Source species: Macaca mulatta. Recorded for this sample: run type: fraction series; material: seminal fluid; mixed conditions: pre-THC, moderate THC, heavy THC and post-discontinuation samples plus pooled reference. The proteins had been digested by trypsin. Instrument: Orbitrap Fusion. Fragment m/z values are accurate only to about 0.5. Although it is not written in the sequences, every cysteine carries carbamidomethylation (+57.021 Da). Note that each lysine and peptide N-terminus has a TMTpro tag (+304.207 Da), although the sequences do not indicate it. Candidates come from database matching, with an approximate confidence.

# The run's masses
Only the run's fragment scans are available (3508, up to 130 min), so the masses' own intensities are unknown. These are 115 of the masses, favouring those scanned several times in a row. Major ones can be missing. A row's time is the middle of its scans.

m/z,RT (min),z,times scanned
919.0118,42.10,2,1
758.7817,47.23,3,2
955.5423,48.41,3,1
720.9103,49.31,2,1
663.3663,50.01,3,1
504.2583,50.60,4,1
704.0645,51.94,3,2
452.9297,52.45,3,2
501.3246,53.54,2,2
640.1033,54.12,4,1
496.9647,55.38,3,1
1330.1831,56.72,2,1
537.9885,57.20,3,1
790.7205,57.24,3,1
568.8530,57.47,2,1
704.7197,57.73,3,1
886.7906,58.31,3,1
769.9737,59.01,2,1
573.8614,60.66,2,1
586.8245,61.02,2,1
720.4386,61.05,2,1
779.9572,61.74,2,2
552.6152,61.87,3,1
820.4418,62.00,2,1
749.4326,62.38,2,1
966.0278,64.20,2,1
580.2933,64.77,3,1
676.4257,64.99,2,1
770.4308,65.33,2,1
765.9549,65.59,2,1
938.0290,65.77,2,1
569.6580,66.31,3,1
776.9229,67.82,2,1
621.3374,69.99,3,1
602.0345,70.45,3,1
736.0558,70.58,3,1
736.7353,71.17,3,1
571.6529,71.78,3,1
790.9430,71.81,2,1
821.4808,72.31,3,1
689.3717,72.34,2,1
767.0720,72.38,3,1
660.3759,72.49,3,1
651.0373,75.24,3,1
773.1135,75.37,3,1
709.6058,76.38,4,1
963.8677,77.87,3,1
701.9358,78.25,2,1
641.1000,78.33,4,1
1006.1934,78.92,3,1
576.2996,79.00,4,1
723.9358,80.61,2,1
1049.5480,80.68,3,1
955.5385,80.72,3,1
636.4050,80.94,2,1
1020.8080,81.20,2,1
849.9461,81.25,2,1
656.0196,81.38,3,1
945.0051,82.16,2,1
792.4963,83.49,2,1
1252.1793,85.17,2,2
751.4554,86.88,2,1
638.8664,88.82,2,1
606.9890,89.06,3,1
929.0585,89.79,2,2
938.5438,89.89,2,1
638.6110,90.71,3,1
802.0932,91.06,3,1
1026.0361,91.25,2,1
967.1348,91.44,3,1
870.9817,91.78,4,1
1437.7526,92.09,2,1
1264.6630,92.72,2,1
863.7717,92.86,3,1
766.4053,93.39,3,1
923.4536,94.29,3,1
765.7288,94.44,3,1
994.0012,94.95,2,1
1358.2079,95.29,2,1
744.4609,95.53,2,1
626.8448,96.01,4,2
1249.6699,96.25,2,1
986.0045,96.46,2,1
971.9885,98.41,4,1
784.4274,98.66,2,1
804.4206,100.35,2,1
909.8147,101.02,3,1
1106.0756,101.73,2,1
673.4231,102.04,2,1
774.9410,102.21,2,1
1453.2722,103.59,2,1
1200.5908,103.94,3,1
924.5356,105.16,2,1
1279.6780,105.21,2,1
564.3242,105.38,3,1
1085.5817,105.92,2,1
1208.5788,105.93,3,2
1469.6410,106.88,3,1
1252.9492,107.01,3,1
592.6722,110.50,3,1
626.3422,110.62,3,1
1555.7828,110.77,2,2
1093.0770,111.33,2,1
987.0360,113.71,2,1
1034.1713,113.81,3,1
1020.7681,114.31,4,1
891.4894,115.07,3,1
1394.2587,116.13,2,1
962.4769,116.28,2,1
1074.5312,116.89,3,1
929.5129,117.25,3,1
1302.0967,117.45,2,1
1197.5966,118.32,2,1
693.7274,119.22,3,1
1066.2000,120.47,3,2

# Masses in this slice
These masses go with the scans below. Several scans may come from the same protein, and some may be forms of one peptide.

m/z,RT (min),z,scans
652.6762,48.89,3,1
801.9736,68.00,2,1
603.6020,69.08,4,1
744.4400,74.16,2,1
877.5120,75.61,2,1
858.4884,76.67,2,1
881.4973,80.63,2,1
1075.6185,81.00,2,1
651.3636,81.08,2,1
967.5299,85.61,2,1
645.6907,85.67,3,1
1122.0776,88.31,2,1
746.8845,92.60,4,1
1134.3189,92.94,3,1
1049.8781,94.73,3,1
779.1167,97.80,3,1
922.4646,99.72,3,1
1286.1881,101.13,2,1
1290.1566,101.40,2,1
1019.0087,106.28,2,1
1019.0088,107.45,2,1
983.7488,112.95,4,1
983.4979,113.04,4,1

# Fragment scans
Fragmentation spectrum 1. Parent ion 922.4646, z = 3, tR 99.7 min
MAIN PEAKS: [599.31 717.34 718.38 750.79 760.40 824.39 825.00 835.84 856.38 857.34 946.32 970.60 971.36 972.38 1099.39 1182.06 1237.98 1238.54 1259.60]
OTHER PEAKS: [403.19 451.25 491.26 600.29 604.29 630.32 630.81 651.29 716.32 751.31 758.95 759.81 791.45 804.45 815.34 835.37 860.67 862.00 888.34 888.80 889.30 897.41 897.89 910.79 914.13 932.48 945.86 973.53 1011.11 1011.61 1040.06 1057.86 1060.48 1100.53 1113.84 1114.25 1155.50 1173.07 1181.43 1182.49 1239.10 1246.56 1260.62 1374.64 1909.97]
Candidate sequences:
1. WLLSQQQADGSFQDPCPVLDR via the M+1 peak (98%)
Annotated peaks: {"403.19": "y3", "599.31": "y5", "856.38": "y7", "971.36": "y8", "1099.39": "y9", "1246.56": "y10", "491.26": "b1", "604.29": "b2", "717.34": "b3", "804.45": "b4", "932.48": "b5", "1060.48": "b6", "1259.60": "b8", "630.32": "b8++", "1374.64": "b9", "716.32": "b10++", "897.41": "b13++", "1182.06": "b18++", "1238.54": "b19++", "750.79": "b11-H2O++", "824.39": "b12-H2O++", "888.34": "b13-H2O++", "945.86": "b14-H2O++", "600.29": "y5 isotope", "718.38": "b3 isotope", "857.34": "y7 isotope", "972.38": "y8 isotope", "1100.53": "y9 isotope", "1260.62": "b8 isotope"}

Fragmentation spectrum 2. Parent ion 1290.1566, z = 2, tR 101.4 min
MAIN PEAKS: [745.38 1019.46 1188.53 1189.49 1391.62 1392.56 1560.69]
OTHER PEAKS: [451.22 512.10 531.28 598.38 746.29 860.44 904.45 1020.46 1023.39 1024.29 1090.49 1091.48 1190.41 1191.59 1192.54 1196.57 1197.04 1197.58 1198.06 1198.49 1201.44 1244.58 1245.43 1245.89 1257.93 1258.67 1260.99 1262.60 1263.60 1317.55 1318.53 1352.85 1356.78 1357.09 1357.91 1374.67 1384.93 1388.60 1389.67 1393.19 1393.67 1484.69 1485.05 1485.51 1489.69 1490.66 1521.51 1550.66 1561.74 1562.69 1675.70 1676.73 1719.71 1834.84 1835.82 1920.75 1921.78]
Candidate sequences:
1. LIQNMDATAEPCADFFK (99%)
Annotated peaks: {"451.22": "y1", "598.38": "y2", "860.44": "y4", "1091.48": "y6", "1188.53": "y7", "1317.55": "y8", "1388.60": "y9", "1489.69": "y10", "1560.69": "y11", "1675.70": "y12", "1920.75": "y14", "531.28": "b2", "904.45": "b5", "1019.46": "b6", "1090.49": "b7", "1191.59": "b8", "1262.60": "b9", "1391.62": "b10", "1719.71": "b13", "1834.84": "b14", "1244.58": "b9-H2O", "1374.67": "b10-NH3", "745.38": "y3 or a4", "1020.46": "b6 isotope", "1189.49": "y7 isotope", "1192.54": "b8 isotope", "1245.43": "b9-H2O isotope", "1263.60": "b9 isotope", "1318.53": "y8 isotope", "1389.67": "y9 isotope", "1392.56": "b10 isotope", "1490.66": "y10 isotope", "1561.74": "y11 isotope", "1676.73": "y12 isotope", "1835.82": "b14 isotope", "1921.78": "y14 isotope"}

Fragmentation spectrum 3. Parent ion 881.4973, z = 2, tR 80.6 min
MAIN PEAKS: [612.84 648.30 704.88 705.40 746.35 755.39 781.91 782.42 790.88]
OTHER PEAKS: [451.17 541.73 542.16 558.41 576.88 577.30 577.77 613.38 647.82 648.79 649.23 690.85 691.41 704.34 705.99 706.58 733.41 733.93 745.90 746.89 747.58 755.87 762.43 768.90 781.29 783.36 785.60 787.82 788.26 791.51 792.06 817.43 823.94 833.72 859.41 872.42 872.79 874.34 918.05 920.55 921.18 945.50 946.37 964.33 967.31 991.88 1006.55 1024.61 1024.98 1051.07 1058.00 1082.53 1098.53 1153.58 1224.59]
Candidate sequences:
1. ASAGLLGAHAAAITAY (98%)
Annotated peaks: {"704.34": "b5", "1082.53": "b9", "541.73": "b9++", "1224.59": "b11", "612.84": "b11++", "648.30": "b12++", "704.88": "b13++", "755.39": "b14++", "790.88": "b15++", "577.30": "b10++ or y12-H2O++", "817.43": "b6 or y8", "945.50": "b8 or y10"}

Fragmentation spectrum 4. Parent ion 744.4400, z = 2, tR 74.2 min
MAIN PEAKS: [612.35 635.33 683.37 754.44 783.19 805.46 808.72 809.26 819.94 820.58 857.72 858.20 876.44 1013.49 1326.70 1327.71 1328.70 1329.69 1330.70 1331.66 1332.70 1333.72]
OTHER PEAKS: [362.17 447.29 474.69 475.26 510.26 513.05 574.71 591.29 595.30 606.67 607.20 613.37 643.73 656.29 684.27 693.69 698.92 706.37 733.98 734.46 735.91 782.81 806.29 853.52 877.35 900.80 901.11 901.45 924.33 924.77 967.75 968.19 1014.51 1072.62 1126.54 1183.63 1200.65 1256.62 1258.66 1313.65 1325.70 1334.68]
Candidate sequences:
1. GLCVAAPVQLR (99%)
Annotated peaks: {"612.35": "y5", "683.37": "y6", "754.44": "y7", "853.52": "y8", "1013.49": "y9", "1126.54": "y10", "362.17": "b1", "475.26": "b2", "635.33": "b3", "734.46": "b4", "805.46": "b5", "876.44": "b6", "1072.62": "b8", "1200.65": "b9", "1313.65": "b10", "595.30": "y5-NH3", "1183.63": "b9-NH3", "447.29": "a2", "607.20": "a3", "706.37": "a4", "613.37": "y5 isotope", "684.27": "y6 isotope", "806.29": "b5 isotope", "877.35": "b6 isotope", "1014.51": "y9 isotope"}

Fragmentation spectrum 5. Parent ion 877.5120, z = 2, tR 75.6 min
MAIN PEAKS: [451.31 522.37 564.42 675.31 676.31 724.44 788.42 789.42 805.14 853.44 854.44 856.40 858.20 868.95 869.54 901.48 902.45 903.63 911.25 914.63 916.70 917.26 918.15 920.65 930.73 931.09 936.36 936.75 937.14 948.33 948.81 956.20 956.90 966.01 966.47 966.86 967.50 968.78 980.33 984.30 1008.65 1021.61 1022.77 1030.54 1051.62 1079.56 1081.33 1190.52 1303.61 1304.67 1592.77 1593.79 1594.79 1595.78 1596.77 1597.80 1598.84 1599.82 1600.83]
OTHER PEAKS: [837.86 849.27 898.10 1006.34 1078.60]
Candidate sequences:
1. GNAQIIECLK (99%)
Annotated peaks: {"451.31": "y1", "564.42": "y2", "724.44": "y3", "853.44": "y4", "966.47": "y5", "1079.56": "y6", "675.31": "b4", "788.42": "b5", "901.48": "b6", "1030.54": "b7", "1190.52": "b8", "1303.61": "b9", "676.31": "b4 isotope", "789.42": "b5 isotope", "902.45": "b6 isotope"}

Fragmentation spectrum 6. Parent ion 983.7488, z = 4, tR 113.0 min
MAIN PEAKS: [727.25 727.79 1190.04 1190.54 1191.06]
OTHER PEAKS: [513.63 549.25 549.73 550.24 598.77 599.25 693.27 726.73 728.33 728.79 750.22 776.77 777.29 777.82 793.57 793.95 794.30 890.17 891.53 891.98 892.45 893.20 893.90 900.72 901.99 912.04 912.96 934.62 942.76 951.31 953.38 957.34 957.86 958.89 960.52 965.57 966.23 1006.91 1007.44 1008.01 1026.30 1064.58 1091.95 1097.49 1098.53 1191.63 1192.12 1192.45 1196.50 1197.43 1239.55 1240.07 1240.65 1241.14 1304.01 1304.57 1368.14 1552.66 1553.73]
Candidate sequences:
1. ECVGFEAVQEVPVGLVQPASAALYDYYNPERR via the M+1 peak (90%)
Annotated peaks: {"957.34": "y16++", "1006.91": "y17++", "1091.95": "y19++", "1190.54": "y21++", "793.95": "y21+++", "1239.55": "y22++", "1368.14": "y24++", "693.27": "b3", "750.22": "b4", "1026.30": "b6", "1097.49": "b7", "1196.50": "b8", "598.77": "b8++", "727.25": "b10++", "1552.66": "b11", "776.77": "b11++", "1098.53": "b7 isotope", "1197.43": "b8 isotope", "1553.73": "b11 isotope"}

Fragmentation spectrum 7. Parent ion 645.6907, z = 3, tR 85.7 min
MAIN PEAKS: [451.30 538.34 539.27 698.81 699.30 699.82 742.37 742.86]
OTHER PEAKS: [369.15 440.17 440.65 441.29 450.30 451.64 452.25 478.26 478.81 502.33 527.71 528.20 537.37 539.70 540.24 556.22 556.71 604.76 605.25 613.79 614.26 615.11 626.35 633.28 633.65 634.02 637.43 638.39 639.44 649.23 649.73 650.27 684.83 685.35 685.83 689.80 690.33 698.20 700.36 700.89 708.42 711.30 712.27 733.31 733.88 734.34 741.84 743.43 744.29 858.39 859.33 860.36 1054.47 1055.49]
Candidate sequences:
1. GSFDFPVGDAVSK via the M+1 peak (99%)
Annotated peaks: {"451.30": "y1", "538.34": "y2", "637.43": "y3", "440.65": "y6++", "711.30": "b4", "858.39": "b5", "478.26": "b6++", "1054.47": "b7", "613.79": "b9++", "649.23": "b10++", "698.81": "b11++", "742.37": "b12++", "539.27": "y2 isotope", "638.39": "y3 isotope", "712.27": "b4 isotope", "859.33": "b5 isotope", "1055.49": "b7 isotope"}

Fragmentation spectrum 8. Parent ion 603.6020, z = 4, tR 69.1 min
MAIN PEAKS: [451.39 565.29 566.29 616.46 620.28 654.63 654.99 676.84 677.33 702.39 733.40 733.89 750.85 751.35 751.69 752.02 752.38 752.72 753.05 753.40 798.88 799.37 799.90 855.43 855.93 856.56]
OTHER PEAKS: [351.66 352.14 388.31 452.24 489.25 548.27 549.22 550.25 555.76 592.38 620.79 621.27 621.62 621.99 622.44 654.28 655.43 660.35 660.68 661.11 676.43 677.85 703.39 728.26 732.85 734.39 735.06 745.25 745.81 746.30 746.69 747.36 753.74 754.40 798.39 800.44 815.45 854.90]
Candidate sequences:
1. EDKEEILMLHNK (99%)
Annotated peaks: {"451.39": "y1", "565.29": "y2", "702.39": "y3", "815.45": "y4", "660.35": "y11+++", "549.22": "b2", "555.76": "b4++", "620.28": "b5++", "676.84": "b6++", "733.40": "b7++", "798.88": "b8++", "855.43": "b9++", "548.27": "y2-NH3", "798.39": "y4-NH3", "452.24": "y1 isotope", "550.25": "b2 isotope", "566.29": "y2 isotope", "703.39": "y3 isotope"}

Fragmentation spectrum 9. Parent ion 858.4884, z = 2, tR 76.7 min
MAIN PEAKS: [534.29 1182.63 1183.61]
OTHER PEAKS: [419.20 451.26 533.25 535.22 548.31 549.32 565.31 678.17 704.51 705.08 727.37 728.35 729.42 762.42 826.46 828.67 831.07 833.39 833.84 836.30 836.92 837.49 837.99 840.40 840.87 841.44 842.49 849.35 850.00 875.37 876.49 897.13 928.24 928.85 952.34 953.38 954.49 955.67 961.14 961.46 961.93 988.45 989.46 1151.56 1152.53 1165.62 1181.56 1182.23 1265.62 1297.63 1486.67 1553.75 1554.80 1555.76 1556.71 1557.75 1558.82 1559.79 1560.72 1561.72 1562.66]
Candidate sequences:
1. NDPMLLYNK (99%)
Annotated peaks: {"451.26": "y1", "565.31": "y2", "728.35": "y3", "841.44": "y4", "954.49": "y5", "1182.63": "y7", "1297.63": "y8", "419.20": "b1", "534.29": "b2", "762.42": "b4", "875.37": "b5", "988.45": "b6", "1151.56": "b7", "1265.62": "b8", "548.31": "y2-NH3", "1165.62": "y7-NH3", "849.35": "prec-H2O++", "535.22": "b2 isotope", "549.32": "y2-NH3 isotope", "729.42": "y3 isotope", "842.49": "y4 isotope", "876.49": "b5 isotope", "955.67": "y5 isotope", "989.46": "b6 isotope", "1152.53": "b7 isotope", "1183.61": "y7 isotope"}

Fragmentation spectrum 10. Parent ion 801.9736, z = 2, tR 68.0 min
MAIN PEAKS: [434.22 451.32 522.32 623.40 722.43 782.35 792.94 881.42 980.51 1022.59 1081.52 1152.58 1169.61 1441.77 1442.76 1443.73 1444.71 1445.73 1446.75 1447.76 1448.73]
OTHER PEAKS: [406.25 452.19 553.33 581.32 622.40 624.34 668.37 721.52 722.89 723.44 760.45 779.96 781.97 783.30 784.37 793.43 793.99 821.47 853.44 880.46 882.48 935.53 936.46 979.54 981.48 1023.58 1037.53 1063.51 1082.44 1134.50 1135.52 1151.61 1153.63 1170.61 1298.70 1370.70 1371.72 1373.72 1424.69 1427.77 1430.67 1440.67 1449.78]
Candidate sequences:
1. EFSNVVTAK (99%)
Annotated peaks: {"451.32": "y1", "522.32": "y2", "623.40": "y3", "722.43": "y4", "821.47": "y5", "935.53": "y6", "1022.59": "y7", "1169.61": "y8", "434.22": "b1", "581.32": "b2", "668.37": "b3", "782.35": "b4", "881.42": "b5", "980.51": "b6", "1081.52": "b7", "1152.58": "b8", "1151.61": "y8-H2O", "1063.51": "b7-H2O", "1134.50": "b8-H2O", "406.25": "a1", "553.33": "a2", "853.44": "a5", "792.94": "prec-H2O++", "452.19": "y1 isotope", "624.34": "y3 isotope", "783.30": "b4 isotope", "882.48": "b5 isotope", "936.46": "y6 isotope", "981.48": "b6 isotope", "1023.58": "y7 isotope", "1082.44": "b7 isotope", "1153.63": "b8 isotope", "1170.61": "y8 isotope"}

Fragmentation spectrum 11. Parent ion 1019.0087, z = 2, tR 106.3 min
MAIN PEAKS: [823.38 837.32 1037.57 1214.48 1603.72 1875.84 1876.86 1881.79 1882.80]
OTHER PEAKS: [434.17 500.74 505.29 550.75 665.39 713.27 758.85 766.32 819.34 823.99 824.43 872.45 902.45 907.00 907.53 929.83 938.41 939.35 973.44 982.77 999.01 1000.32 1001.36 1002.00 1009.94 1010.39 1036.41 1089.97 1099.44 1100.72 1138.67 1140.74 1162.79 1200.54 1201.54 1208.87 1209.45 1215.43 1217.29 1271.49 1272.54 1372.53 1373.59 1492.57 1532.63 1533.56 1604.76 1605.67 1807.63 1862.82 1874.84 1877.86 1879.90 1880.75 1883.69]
Candidate sequences:
1. EACTAYVDFMISVAR (99%)
Annotated peaks: {"823.38": "y7", "938.41": "y8", "1037.57": "y9", "1200.54": "y10", "1271.49": "y11", "1372.53": "y12", "1532.63": "y13", "1603.72": "y14", "434.17": "b1", "505.29": "b2", "665.39": "b3", "766.32": "b4", "837.32": "b5", "1000.32": "b6", "1099.44": "b7", "1214.48": "b8", "1492.57": "b10", "1862.82": "b14", "819.34": "b5-H2O", "1009.94": "prec-H2O++", "939.35": "y8 isotope", "1001.36": "b6 isotope", "1201.54": "y10 isotope", "1215.43": "b8 isotope", "1272.54": "y11 isotope", "1373.59": "y12 isotope", "1533.56": "y13 isotope", "1604.76": "y14 isotope"}

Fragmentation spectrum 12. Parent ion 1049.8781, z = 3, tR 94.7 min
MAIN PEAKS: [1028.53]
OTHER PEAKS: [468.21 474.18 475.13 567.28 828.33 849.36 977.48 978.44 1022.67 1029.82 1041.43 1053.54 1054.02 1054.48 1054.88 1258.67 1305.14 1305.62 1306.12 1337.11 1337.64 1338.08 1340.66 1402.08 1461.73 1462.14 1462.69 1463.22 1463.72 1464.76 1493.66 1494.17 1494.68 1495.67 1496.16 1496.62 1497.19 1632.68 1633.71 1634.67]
Candidate sequences: not identified

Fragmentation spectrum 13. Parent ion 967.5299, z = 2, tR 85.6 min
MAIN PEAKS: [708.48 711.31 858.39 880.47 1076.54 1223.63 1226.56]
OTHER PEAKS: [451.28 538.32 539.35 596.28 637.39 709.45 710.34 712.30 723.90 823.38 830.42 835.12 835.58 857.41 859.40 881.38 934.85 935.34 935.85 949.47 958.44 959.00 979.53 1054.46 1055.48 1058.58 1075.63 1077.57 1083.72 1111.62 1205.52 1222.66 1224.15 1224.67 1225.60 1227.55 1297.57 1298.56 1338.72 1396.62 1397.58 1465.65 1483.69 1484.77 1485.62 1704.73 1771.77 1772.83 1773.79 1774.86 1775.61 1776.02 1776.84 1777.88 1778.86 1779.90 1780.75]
Candidate sequences:
1. GSFDFPVGDAVSK (99%)
Annotated peaks: {"451.28": "y1", "538.32": "y2", "637.39": "y3", "708.48": "y4", "823.38": "y5", "880.47": "y6", "979.53": "y7", "1076.54": "y8", "1223.63": "y9", "1338.72": "y10", "1485.62": "y11", "596.28": "b3", "711.31": "b4", "858.39": "b5", "1054.46": "b7", "1111.62": "b8", "1226.56": "b9", "1297.57": "b10", "1396.62": "b11", "1483.69": "b12", "1058.58": "y8-H2O", "1465.65": "b12-H2O", "830.42": "a5", "958.44": "prec-H2O++", "539.35": "y2 isotope", "709.45": "y4 isotope", "712.30": "b4 isotope", "859.40": "b5 isotope", "881.38": "y6 isotope", "1055.48": "b7 isotope", "1077.57": "y8 isotope", "1227.55": "b9 isotope", "1298.56": "b10 isotope", "1397.58": "b11 isotope", "1484.77": "b12 isotope"}

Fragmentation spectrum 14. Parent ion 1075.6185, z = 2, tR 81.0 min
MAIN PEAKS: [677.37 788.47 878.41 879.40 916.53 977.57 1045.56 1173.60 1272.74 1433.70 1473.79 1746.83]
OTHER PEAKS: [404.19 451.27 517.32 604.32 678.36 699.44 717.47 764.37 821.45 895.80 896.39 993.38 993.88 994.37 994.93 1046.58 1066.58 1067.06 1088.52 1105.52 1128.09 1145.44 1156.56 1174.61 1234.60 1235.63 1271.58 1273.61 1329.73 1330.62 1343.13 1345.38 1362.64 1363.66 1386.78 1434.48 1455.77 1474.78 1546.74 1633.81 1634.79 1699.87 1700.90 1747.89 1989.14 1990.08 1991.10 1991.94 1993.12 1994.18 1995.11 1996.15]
Candidate sequences:
1. VLSLAQEQVGGSPEK (99%)
Annotated peaks: {"451.27": "y1", "677.37": "y3", "764.37": "y4", "821.45": "y5", "878.41": "y6", "977.57": "y7", "1105.52": "y8", "1234.60": "y9", "1362.64": "y10", "1433.70": "y11", "1546.74": "y12", "1633.81": "y13", "1746.83": "y14", "404.19": "b1", "517.32": "b2", "604.32": "b3", "717.47": "b4", "788.47": "b5", "916.53": "b6", "1045.56": "b7", "1173.60": "b8", "1272.74": "b9", "1329.73": "b10", "1386.78": "b11", "1473.79": "b12", "1699.87": "b14", "1088.52": "y8-NH3", "699.44": "b4-H2O", "1156.56": "b8-NH3", "1455.77": "b12-H2O", "1066.58": "prec-H2O++", "678.36": "y3 isotope", "879.40": "y6 isotope", "1046.58": "b7 isotope", "1174.61": "b8 isotope", "1235.63": "y9 isotope", "1273.61": "b9 isotope", "1330.62": "b10 isotope", "1363.66": "y10 isotope", "1474.78": "b12 isotope", "1634.79": "y13 isotope", "1700.90": "b14 isotope", "1747.89": "y14 isotope"}

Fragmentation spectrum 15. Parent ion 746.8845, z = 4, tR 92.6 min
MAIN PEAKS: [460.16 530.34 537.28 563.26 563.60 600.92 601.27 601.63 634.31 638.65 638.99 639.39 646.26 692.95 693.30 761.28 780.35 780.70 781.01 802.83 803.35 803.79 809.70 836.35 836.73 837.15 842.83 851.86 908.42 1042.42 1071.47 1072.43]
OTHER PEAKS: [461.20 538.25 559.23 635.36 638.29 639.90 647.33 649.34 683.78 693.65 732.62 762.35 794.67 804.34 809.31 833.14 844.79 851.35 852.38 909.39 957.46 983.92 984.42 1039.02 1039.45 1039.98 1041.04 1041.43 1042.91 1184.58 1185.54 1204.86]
Candidate sequences:
1. YVSHFETEGPHVLLYFDSVPTSR (99%)
Annotated peaks: {"460.16": "y4", "559.23": "y5", "646.26": "y6", "761.28": "y7", "908.42": "y8", "1071.47": "y9", "1184.58": "y10", "530.34": "b11+++", "601.27": "b13+++", "957.46": "b14++", "638.99": "b14+++", "1039.02": "b15++", "693.30": "b15+++", "780.70": "b17+++", "809.70": "b18+++", "563.26": "b12+++ or y15+++", "649.34": "y11++ or b8++", "844.79": "y15++ or b12++", "461.20": "y4 isotope", "647.33": "y6 isotope", "762.35": "y7 isotope", "909.39": "y8 isotope", "1072.43": "y9 isotope", "1185.54": "y10 isotope"}

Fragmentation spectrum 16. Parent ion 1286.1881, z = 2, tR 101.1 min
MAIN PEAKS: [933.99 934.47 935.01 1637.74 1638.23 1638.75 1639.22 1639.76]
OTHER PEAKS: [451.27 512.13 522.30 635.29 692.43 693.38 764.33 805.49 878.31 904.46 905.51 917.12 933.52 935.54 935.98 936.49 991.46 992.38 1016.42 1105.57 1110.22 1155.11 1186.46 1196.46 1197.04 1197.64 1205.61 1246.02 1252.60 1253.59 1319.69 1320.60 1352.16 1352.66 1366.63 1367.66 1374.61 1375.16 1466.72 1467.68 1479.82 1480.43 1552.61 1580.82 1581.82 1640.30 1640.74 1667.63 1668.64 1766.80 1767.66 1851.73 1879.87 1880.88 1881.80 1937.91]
Candidate sequences:
1. GCLENINFNGEDVIGLAK (90%)
Annotated peaks: {"451.27": "y1", "692.43": "y4", "805.49": "y5", "1205.61": "y9", "1319.69": "y10", "1466.72": "y11", "1580.82": "y12", "635.29": "b3", "764.33": "b4", "878.31": "b5", "991.46": "b6", "1252.60": "b8", "1366.63": "b9", "1552.61": "b11", "1667.63": "b12", "1766.80": "b13", "1879.87": "b14", "522.30": "y2 or b2", "904.46": "y14++ or y6", "1105.57": "b7 or y17++", "693.38": "y4 isotope", "1253.59": "b8 isotope", "1320.60": "y10 isotope", "1367.66": "b9 isotope", "1467.68": "y11 isotope", "1581.82": "y12 isotope", "1668.64": "b12 isotope", "1767.66": "b13 isotope", "1880.88": "b14 isotope"}

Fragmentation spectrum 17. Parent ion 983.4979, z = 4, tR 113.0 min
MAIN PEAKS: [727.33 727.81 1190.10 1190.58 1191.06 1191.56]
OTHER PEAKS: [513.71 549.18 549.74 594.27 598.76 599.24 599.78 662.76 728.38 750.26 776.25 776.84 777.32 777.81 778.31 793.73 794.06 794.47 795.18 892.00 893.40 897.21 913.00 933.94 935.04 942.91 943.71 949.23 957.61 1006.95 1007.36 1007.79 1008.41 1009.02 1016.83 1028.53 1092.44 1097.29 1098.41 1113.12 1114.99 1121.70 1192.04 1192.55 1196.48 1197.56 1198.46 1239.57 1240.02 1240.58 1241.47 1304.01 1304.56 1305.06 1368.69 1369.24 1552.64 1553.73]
Candidate sequences:
1. ECVGFEAVQEVPVGLVQPASAALYDYYNPERR (90%)
Annotated peaks: {"957.61": "y16++", "1006.95": "y17++", "1190.58": "y21++", "793.73": "y21+++", "1239.57": "y22++", "1304.56": "y23++", "594.27": "b2", "750.26": "b4", "549.18": "b7++", "1196.48": "b8", "598.76": "b8++", "727.33": "b10++", "1552.64": "b11", "776.84": "b11++", "1197.56": "b8 isotope", "1553.73": "b11 isotope"}

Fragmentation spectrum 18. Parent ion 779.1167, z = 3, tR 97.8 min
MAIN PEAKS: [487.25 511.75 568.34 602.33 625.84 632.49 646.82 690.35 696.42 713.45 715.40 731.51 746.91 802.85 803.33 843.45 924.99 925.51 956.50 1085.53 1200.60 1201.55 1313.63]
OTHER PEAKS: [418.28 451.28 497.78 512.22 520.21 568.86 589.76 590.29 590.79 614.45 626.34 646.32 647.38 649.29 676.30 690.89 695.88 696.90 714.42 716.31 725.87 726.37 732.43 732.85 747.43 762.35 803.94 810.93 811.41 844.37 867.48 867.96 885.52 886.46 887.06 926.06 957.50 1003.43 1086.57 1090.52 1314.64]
Candidate sequences:
1. ILTVPGHLDEIQLDIQAR (99%)
Annotated peaks: {"487.25": "y4", "602.33": "y5", "715.40": "y6", "843.45": "y7", "956.50": "y8", "1085.53": "y9", "1200.60": "y10", "1313.63": "y11", "725.87": "y12++", "802.85": "y14++", "418.28": "b1", "632.49": "b3", "731.51": "b4", "885.52": "b6", "511.75": "b7++", "568.34": "b8++", "625.84": "b9++", "690.35": "b10++", "746.91": "b11++", "810.93": "b12++", "867.96": "b13++", "924.99": "b14++", "649.29": "y11-NH3++", "614.45": "b3-H2O", "713.45": "b4-H2O", "714.42": "b4-H2O isotope", "716.31": "y6 isotope", "732.43": "b4 isotope", "844.37": "y7 isotope", "886.46": "b6 isotope", "957.50": "y8 isotope", "1086.57": "y9 isotope", "1201.55": "y10 isotope", "1314.64": "y11 isotope"}

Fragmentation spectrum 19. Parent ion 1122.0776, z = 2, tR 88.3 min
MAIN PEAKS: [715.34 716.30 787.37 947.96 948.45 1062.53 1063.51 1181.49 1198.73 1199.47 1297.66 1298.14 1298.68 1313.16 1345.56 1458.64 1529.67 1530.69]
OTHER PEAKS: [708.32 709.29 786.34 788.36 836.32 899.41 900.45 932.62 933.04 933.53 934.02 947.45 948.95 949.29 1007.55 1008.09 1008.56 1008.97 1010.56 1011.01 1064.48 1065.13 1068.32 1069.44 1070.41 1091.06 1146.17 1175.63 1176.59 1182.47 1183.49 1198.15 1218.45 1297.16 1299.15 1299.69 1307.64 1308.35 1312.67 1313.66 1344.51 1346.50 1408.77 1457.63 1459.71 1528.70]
Candidate sequences:
1. GCGEQTMIYLAPTLAASR (85%)
Annotated peaks: {"715.34": "y7", "786.34": "y8", "899.41": "y9", "1062.53": "y10", "1175.63": "y11", "708.32": "b4", "836.32": "b5", "1068.32": "b7", "1181.49": "b8", "1344.51": "b9", "1457.63": "b10", "1528.70": "b11", "716.30": "y7 isotope", "1182.47": "b8 isotope"}

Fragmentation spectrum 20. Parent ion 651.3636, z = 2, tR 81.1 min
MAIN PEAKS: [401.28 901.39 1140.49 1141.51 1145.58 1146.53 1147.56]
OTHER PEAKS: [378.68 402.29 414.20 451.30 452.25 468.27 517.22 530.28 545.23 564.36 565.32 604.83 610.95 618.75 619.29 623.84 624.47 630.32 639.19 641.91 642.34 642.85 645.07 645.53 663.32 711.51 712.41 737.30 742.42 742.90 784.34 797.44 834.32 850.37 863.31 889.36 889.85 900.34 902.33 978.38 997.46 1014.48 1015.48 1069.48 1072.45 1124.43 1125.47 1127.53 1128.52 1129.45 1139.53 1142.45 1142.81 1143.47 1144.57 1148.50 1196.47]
Candidate sequences:
1. YGNFDILR (90%)
Annotated peaks: {"401.28": "y3", "663.32": "y5", "834.32": "y7", "468.27": "b1", "639.19": "b3", "901.39": "b5", "1014.48": "b6", "1127.53": "b7", "997.46": "b6-NH3", "642.34": "prec-H2O++", "402.29": "y3 isotope", "902.33": "b5 isotope", "1015.48": "b6 isotope", "1128.52": "b7 isotope"}

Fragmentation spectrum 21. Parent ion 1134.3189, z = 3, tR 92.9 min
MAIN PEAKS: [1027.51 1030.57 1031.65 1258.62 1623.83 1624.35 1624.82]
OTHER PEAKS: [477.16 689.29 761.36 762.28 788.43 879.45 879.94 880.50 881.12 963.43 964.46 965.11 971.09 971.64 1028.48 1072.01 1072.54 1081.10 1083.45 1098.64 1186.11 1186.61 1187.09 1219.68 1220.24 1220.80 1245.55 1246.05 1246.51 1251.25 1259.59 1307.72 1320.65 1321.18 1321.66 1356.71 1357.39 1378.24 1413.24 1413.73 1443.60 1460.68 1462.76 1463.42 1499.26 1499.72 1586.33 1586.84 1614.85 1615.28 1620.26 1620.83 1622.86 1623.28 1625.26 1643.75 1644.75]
Candidate sequences:
1. VLEDSDLKKSDIDEIVLVGGSTR (99%)
Annotated peaks: {"477.16": "y5", "689.29": "y7", "788.43": "y8", "1030.57": "y10", "1258.62": "y12", "1460.68": "y14", "1219.68": "y17++", "1320.65": "y19++", "1378.24": "y20++", "1499.72": "y22++", "761.36": "b4", "963.43": "b6", "971.09": "b9++", "1072.54": "b11++", "1186.11": "b13++", "1307.72": "b15++", "1413.24": "b17++", "1462.76": "b18++", "1443.60": "y14-NH3", "1356.71": "b16++ or y13-NH3", "762.28": "b4 isotope", "964.46": "b6 isotope", "1259.59": "y12 isotope"}

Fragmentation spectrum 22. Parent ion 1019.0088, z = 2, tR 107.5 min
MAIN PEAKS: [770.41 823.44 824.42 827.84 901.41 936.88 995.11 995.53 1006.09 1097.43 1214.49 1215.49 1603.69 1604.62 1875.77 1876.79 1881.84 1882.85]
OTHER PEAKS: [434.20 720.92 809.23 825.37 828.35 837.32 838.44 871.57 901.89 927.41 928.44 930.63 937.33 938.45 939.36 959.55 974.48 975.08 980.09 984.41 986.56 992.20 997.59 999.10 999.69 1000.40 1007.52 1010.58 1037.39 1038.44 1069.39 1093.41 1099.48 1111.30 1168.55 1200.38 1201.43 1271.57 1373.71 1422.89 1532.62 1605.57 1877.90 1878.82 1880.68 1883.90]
The same precursor as scan 11. The peaks in common include that scan's b8, y7, y8, y9, y10, y11, y13 and y14.
Candidate sequences:
1. EACTAYVDFMISVAR (99%)
Annotated peaks: {"823.44": "y7", "938.45": "y8", "1037.39": "y9", "1200.38": "y10", "1271.57": "y11", "1532.62": "y13", "1603.69": "y14", "434.20": "b1", "837.32": "b5", "1000.40": "b6", "1099.48": "b7", "1214.49": "b8", "809.23": "a5", "824.42": "y7 isotope", "1215.49": "b8 isotope", "1604.62": "y14 isotope"}

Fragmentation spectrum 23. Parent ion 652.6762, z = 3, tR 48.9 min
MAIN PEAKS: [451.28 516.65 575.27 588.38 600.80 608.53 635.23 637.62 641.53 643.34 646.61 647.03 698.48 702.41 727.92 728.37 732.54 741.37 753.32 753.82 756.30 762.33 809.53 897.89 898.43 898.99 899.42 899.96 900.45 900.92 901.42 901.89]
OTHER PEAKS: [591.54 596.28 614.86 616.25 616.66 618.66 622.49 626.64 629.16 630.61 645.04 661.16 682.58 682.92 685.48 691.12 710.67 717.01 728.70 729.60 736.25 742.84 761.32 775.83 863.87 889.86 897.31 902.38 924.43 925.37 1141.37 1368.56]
Candidate sequences:
1. YQCPAGCLNHK (99%)
Annotated peaks: {"451.28": "y1", "588.38": "y2", "702.41": "y3", "516.65": "y6++", "600.80": "y8++", "596.28": "b2", "756.30": "b3", "924.43": "b5", "1141.37": "b7", "1368.56": "b9", "753.32": "b10++", "728.37": "a3", "647.03": "prec-H2O+++"}

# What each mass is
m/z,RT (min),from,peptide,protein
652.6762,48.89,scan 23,YQCPAGCLNHK,CRISPLD2
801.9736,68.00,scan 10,EFSNVVTAK,SERPINI1
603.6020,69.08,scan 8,EDKEEILMLHNK,CRISPLD2
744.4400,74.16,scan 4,GLCVAAPVQLR,C4A
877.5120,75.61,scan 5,GNAQIIECLK,GLG1
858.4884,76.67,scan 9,NDPMLLYNK,MME
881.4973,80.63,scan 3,ASAGLLGAHAAAITAY,C4A
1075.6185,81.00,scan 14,VLSLAQEQVGGSPEK,C4A
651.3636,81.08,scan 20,YGNFDILR,MME
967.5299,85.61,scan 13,GSFDFPVGDAVSK,C4A
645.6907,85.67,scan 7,GSFDFPVGDAVSK via the M+1 peak,C4A
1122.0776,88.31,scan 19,GCGEQTMIYLAPTLAASR,C4A
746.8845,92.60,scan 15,YVSHFETEGPHVLLYFDSVPTSR,C4A
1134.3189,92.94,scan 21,VLEDSDLKKSDIDEIVLVGGSTR,HSPA5
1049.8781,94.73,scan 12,unlabelled,-
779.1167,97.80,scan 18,ILTVPGHLDEIQLDIQAR,C4A
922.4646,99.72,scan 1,WLLSQQQADGSFQDPCPVLDR via the M+1 peak,a variant or close relative of C4A
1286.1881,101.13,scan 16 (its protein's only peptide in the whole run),GCLENINFNGEDVIGLAK,Contactin-associated protein-like 4 (A0A5F8ARJ0) (rests on one peptide)
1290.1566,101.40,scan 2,LIQNMDATAEPCADFFK,MME
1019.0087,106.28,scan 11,EACTAYVDFMISVAR,MME
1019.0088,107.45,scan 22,EACTAYVDFMISVAR,MME
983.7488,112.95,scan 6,ECVGFEAVQEVPVGLVQPASAALYDYYNPERR via the M+1 peak,C4A
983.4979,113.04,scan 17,ECVGFEAVQEVPVGLVQPASAALYDYYNPERR,C4A

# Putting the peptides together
- Scans 1, 3, 4, 6, 7, 13, 14, 15, 17, 18 and 19: 9 peptides of Putative: complement C4-A isoform 1 (C4A, H9FF97) or of its close relatives.
- Scans 2, 9, 11, 20 and 22: 4 peptides of Neprilysin (MME, F7H3Y6). These scans cover residues 69-85, 104-111, 240-254 and 294-302 of its 750 residues.
- Scans 8 and 23: 2 peptides of Cysteine-rich secretory protein LCCL domain-containing 2 (CRISPLD2, I0FG20). These scans cover residues 54-65 and 306-316 of its 497 residues.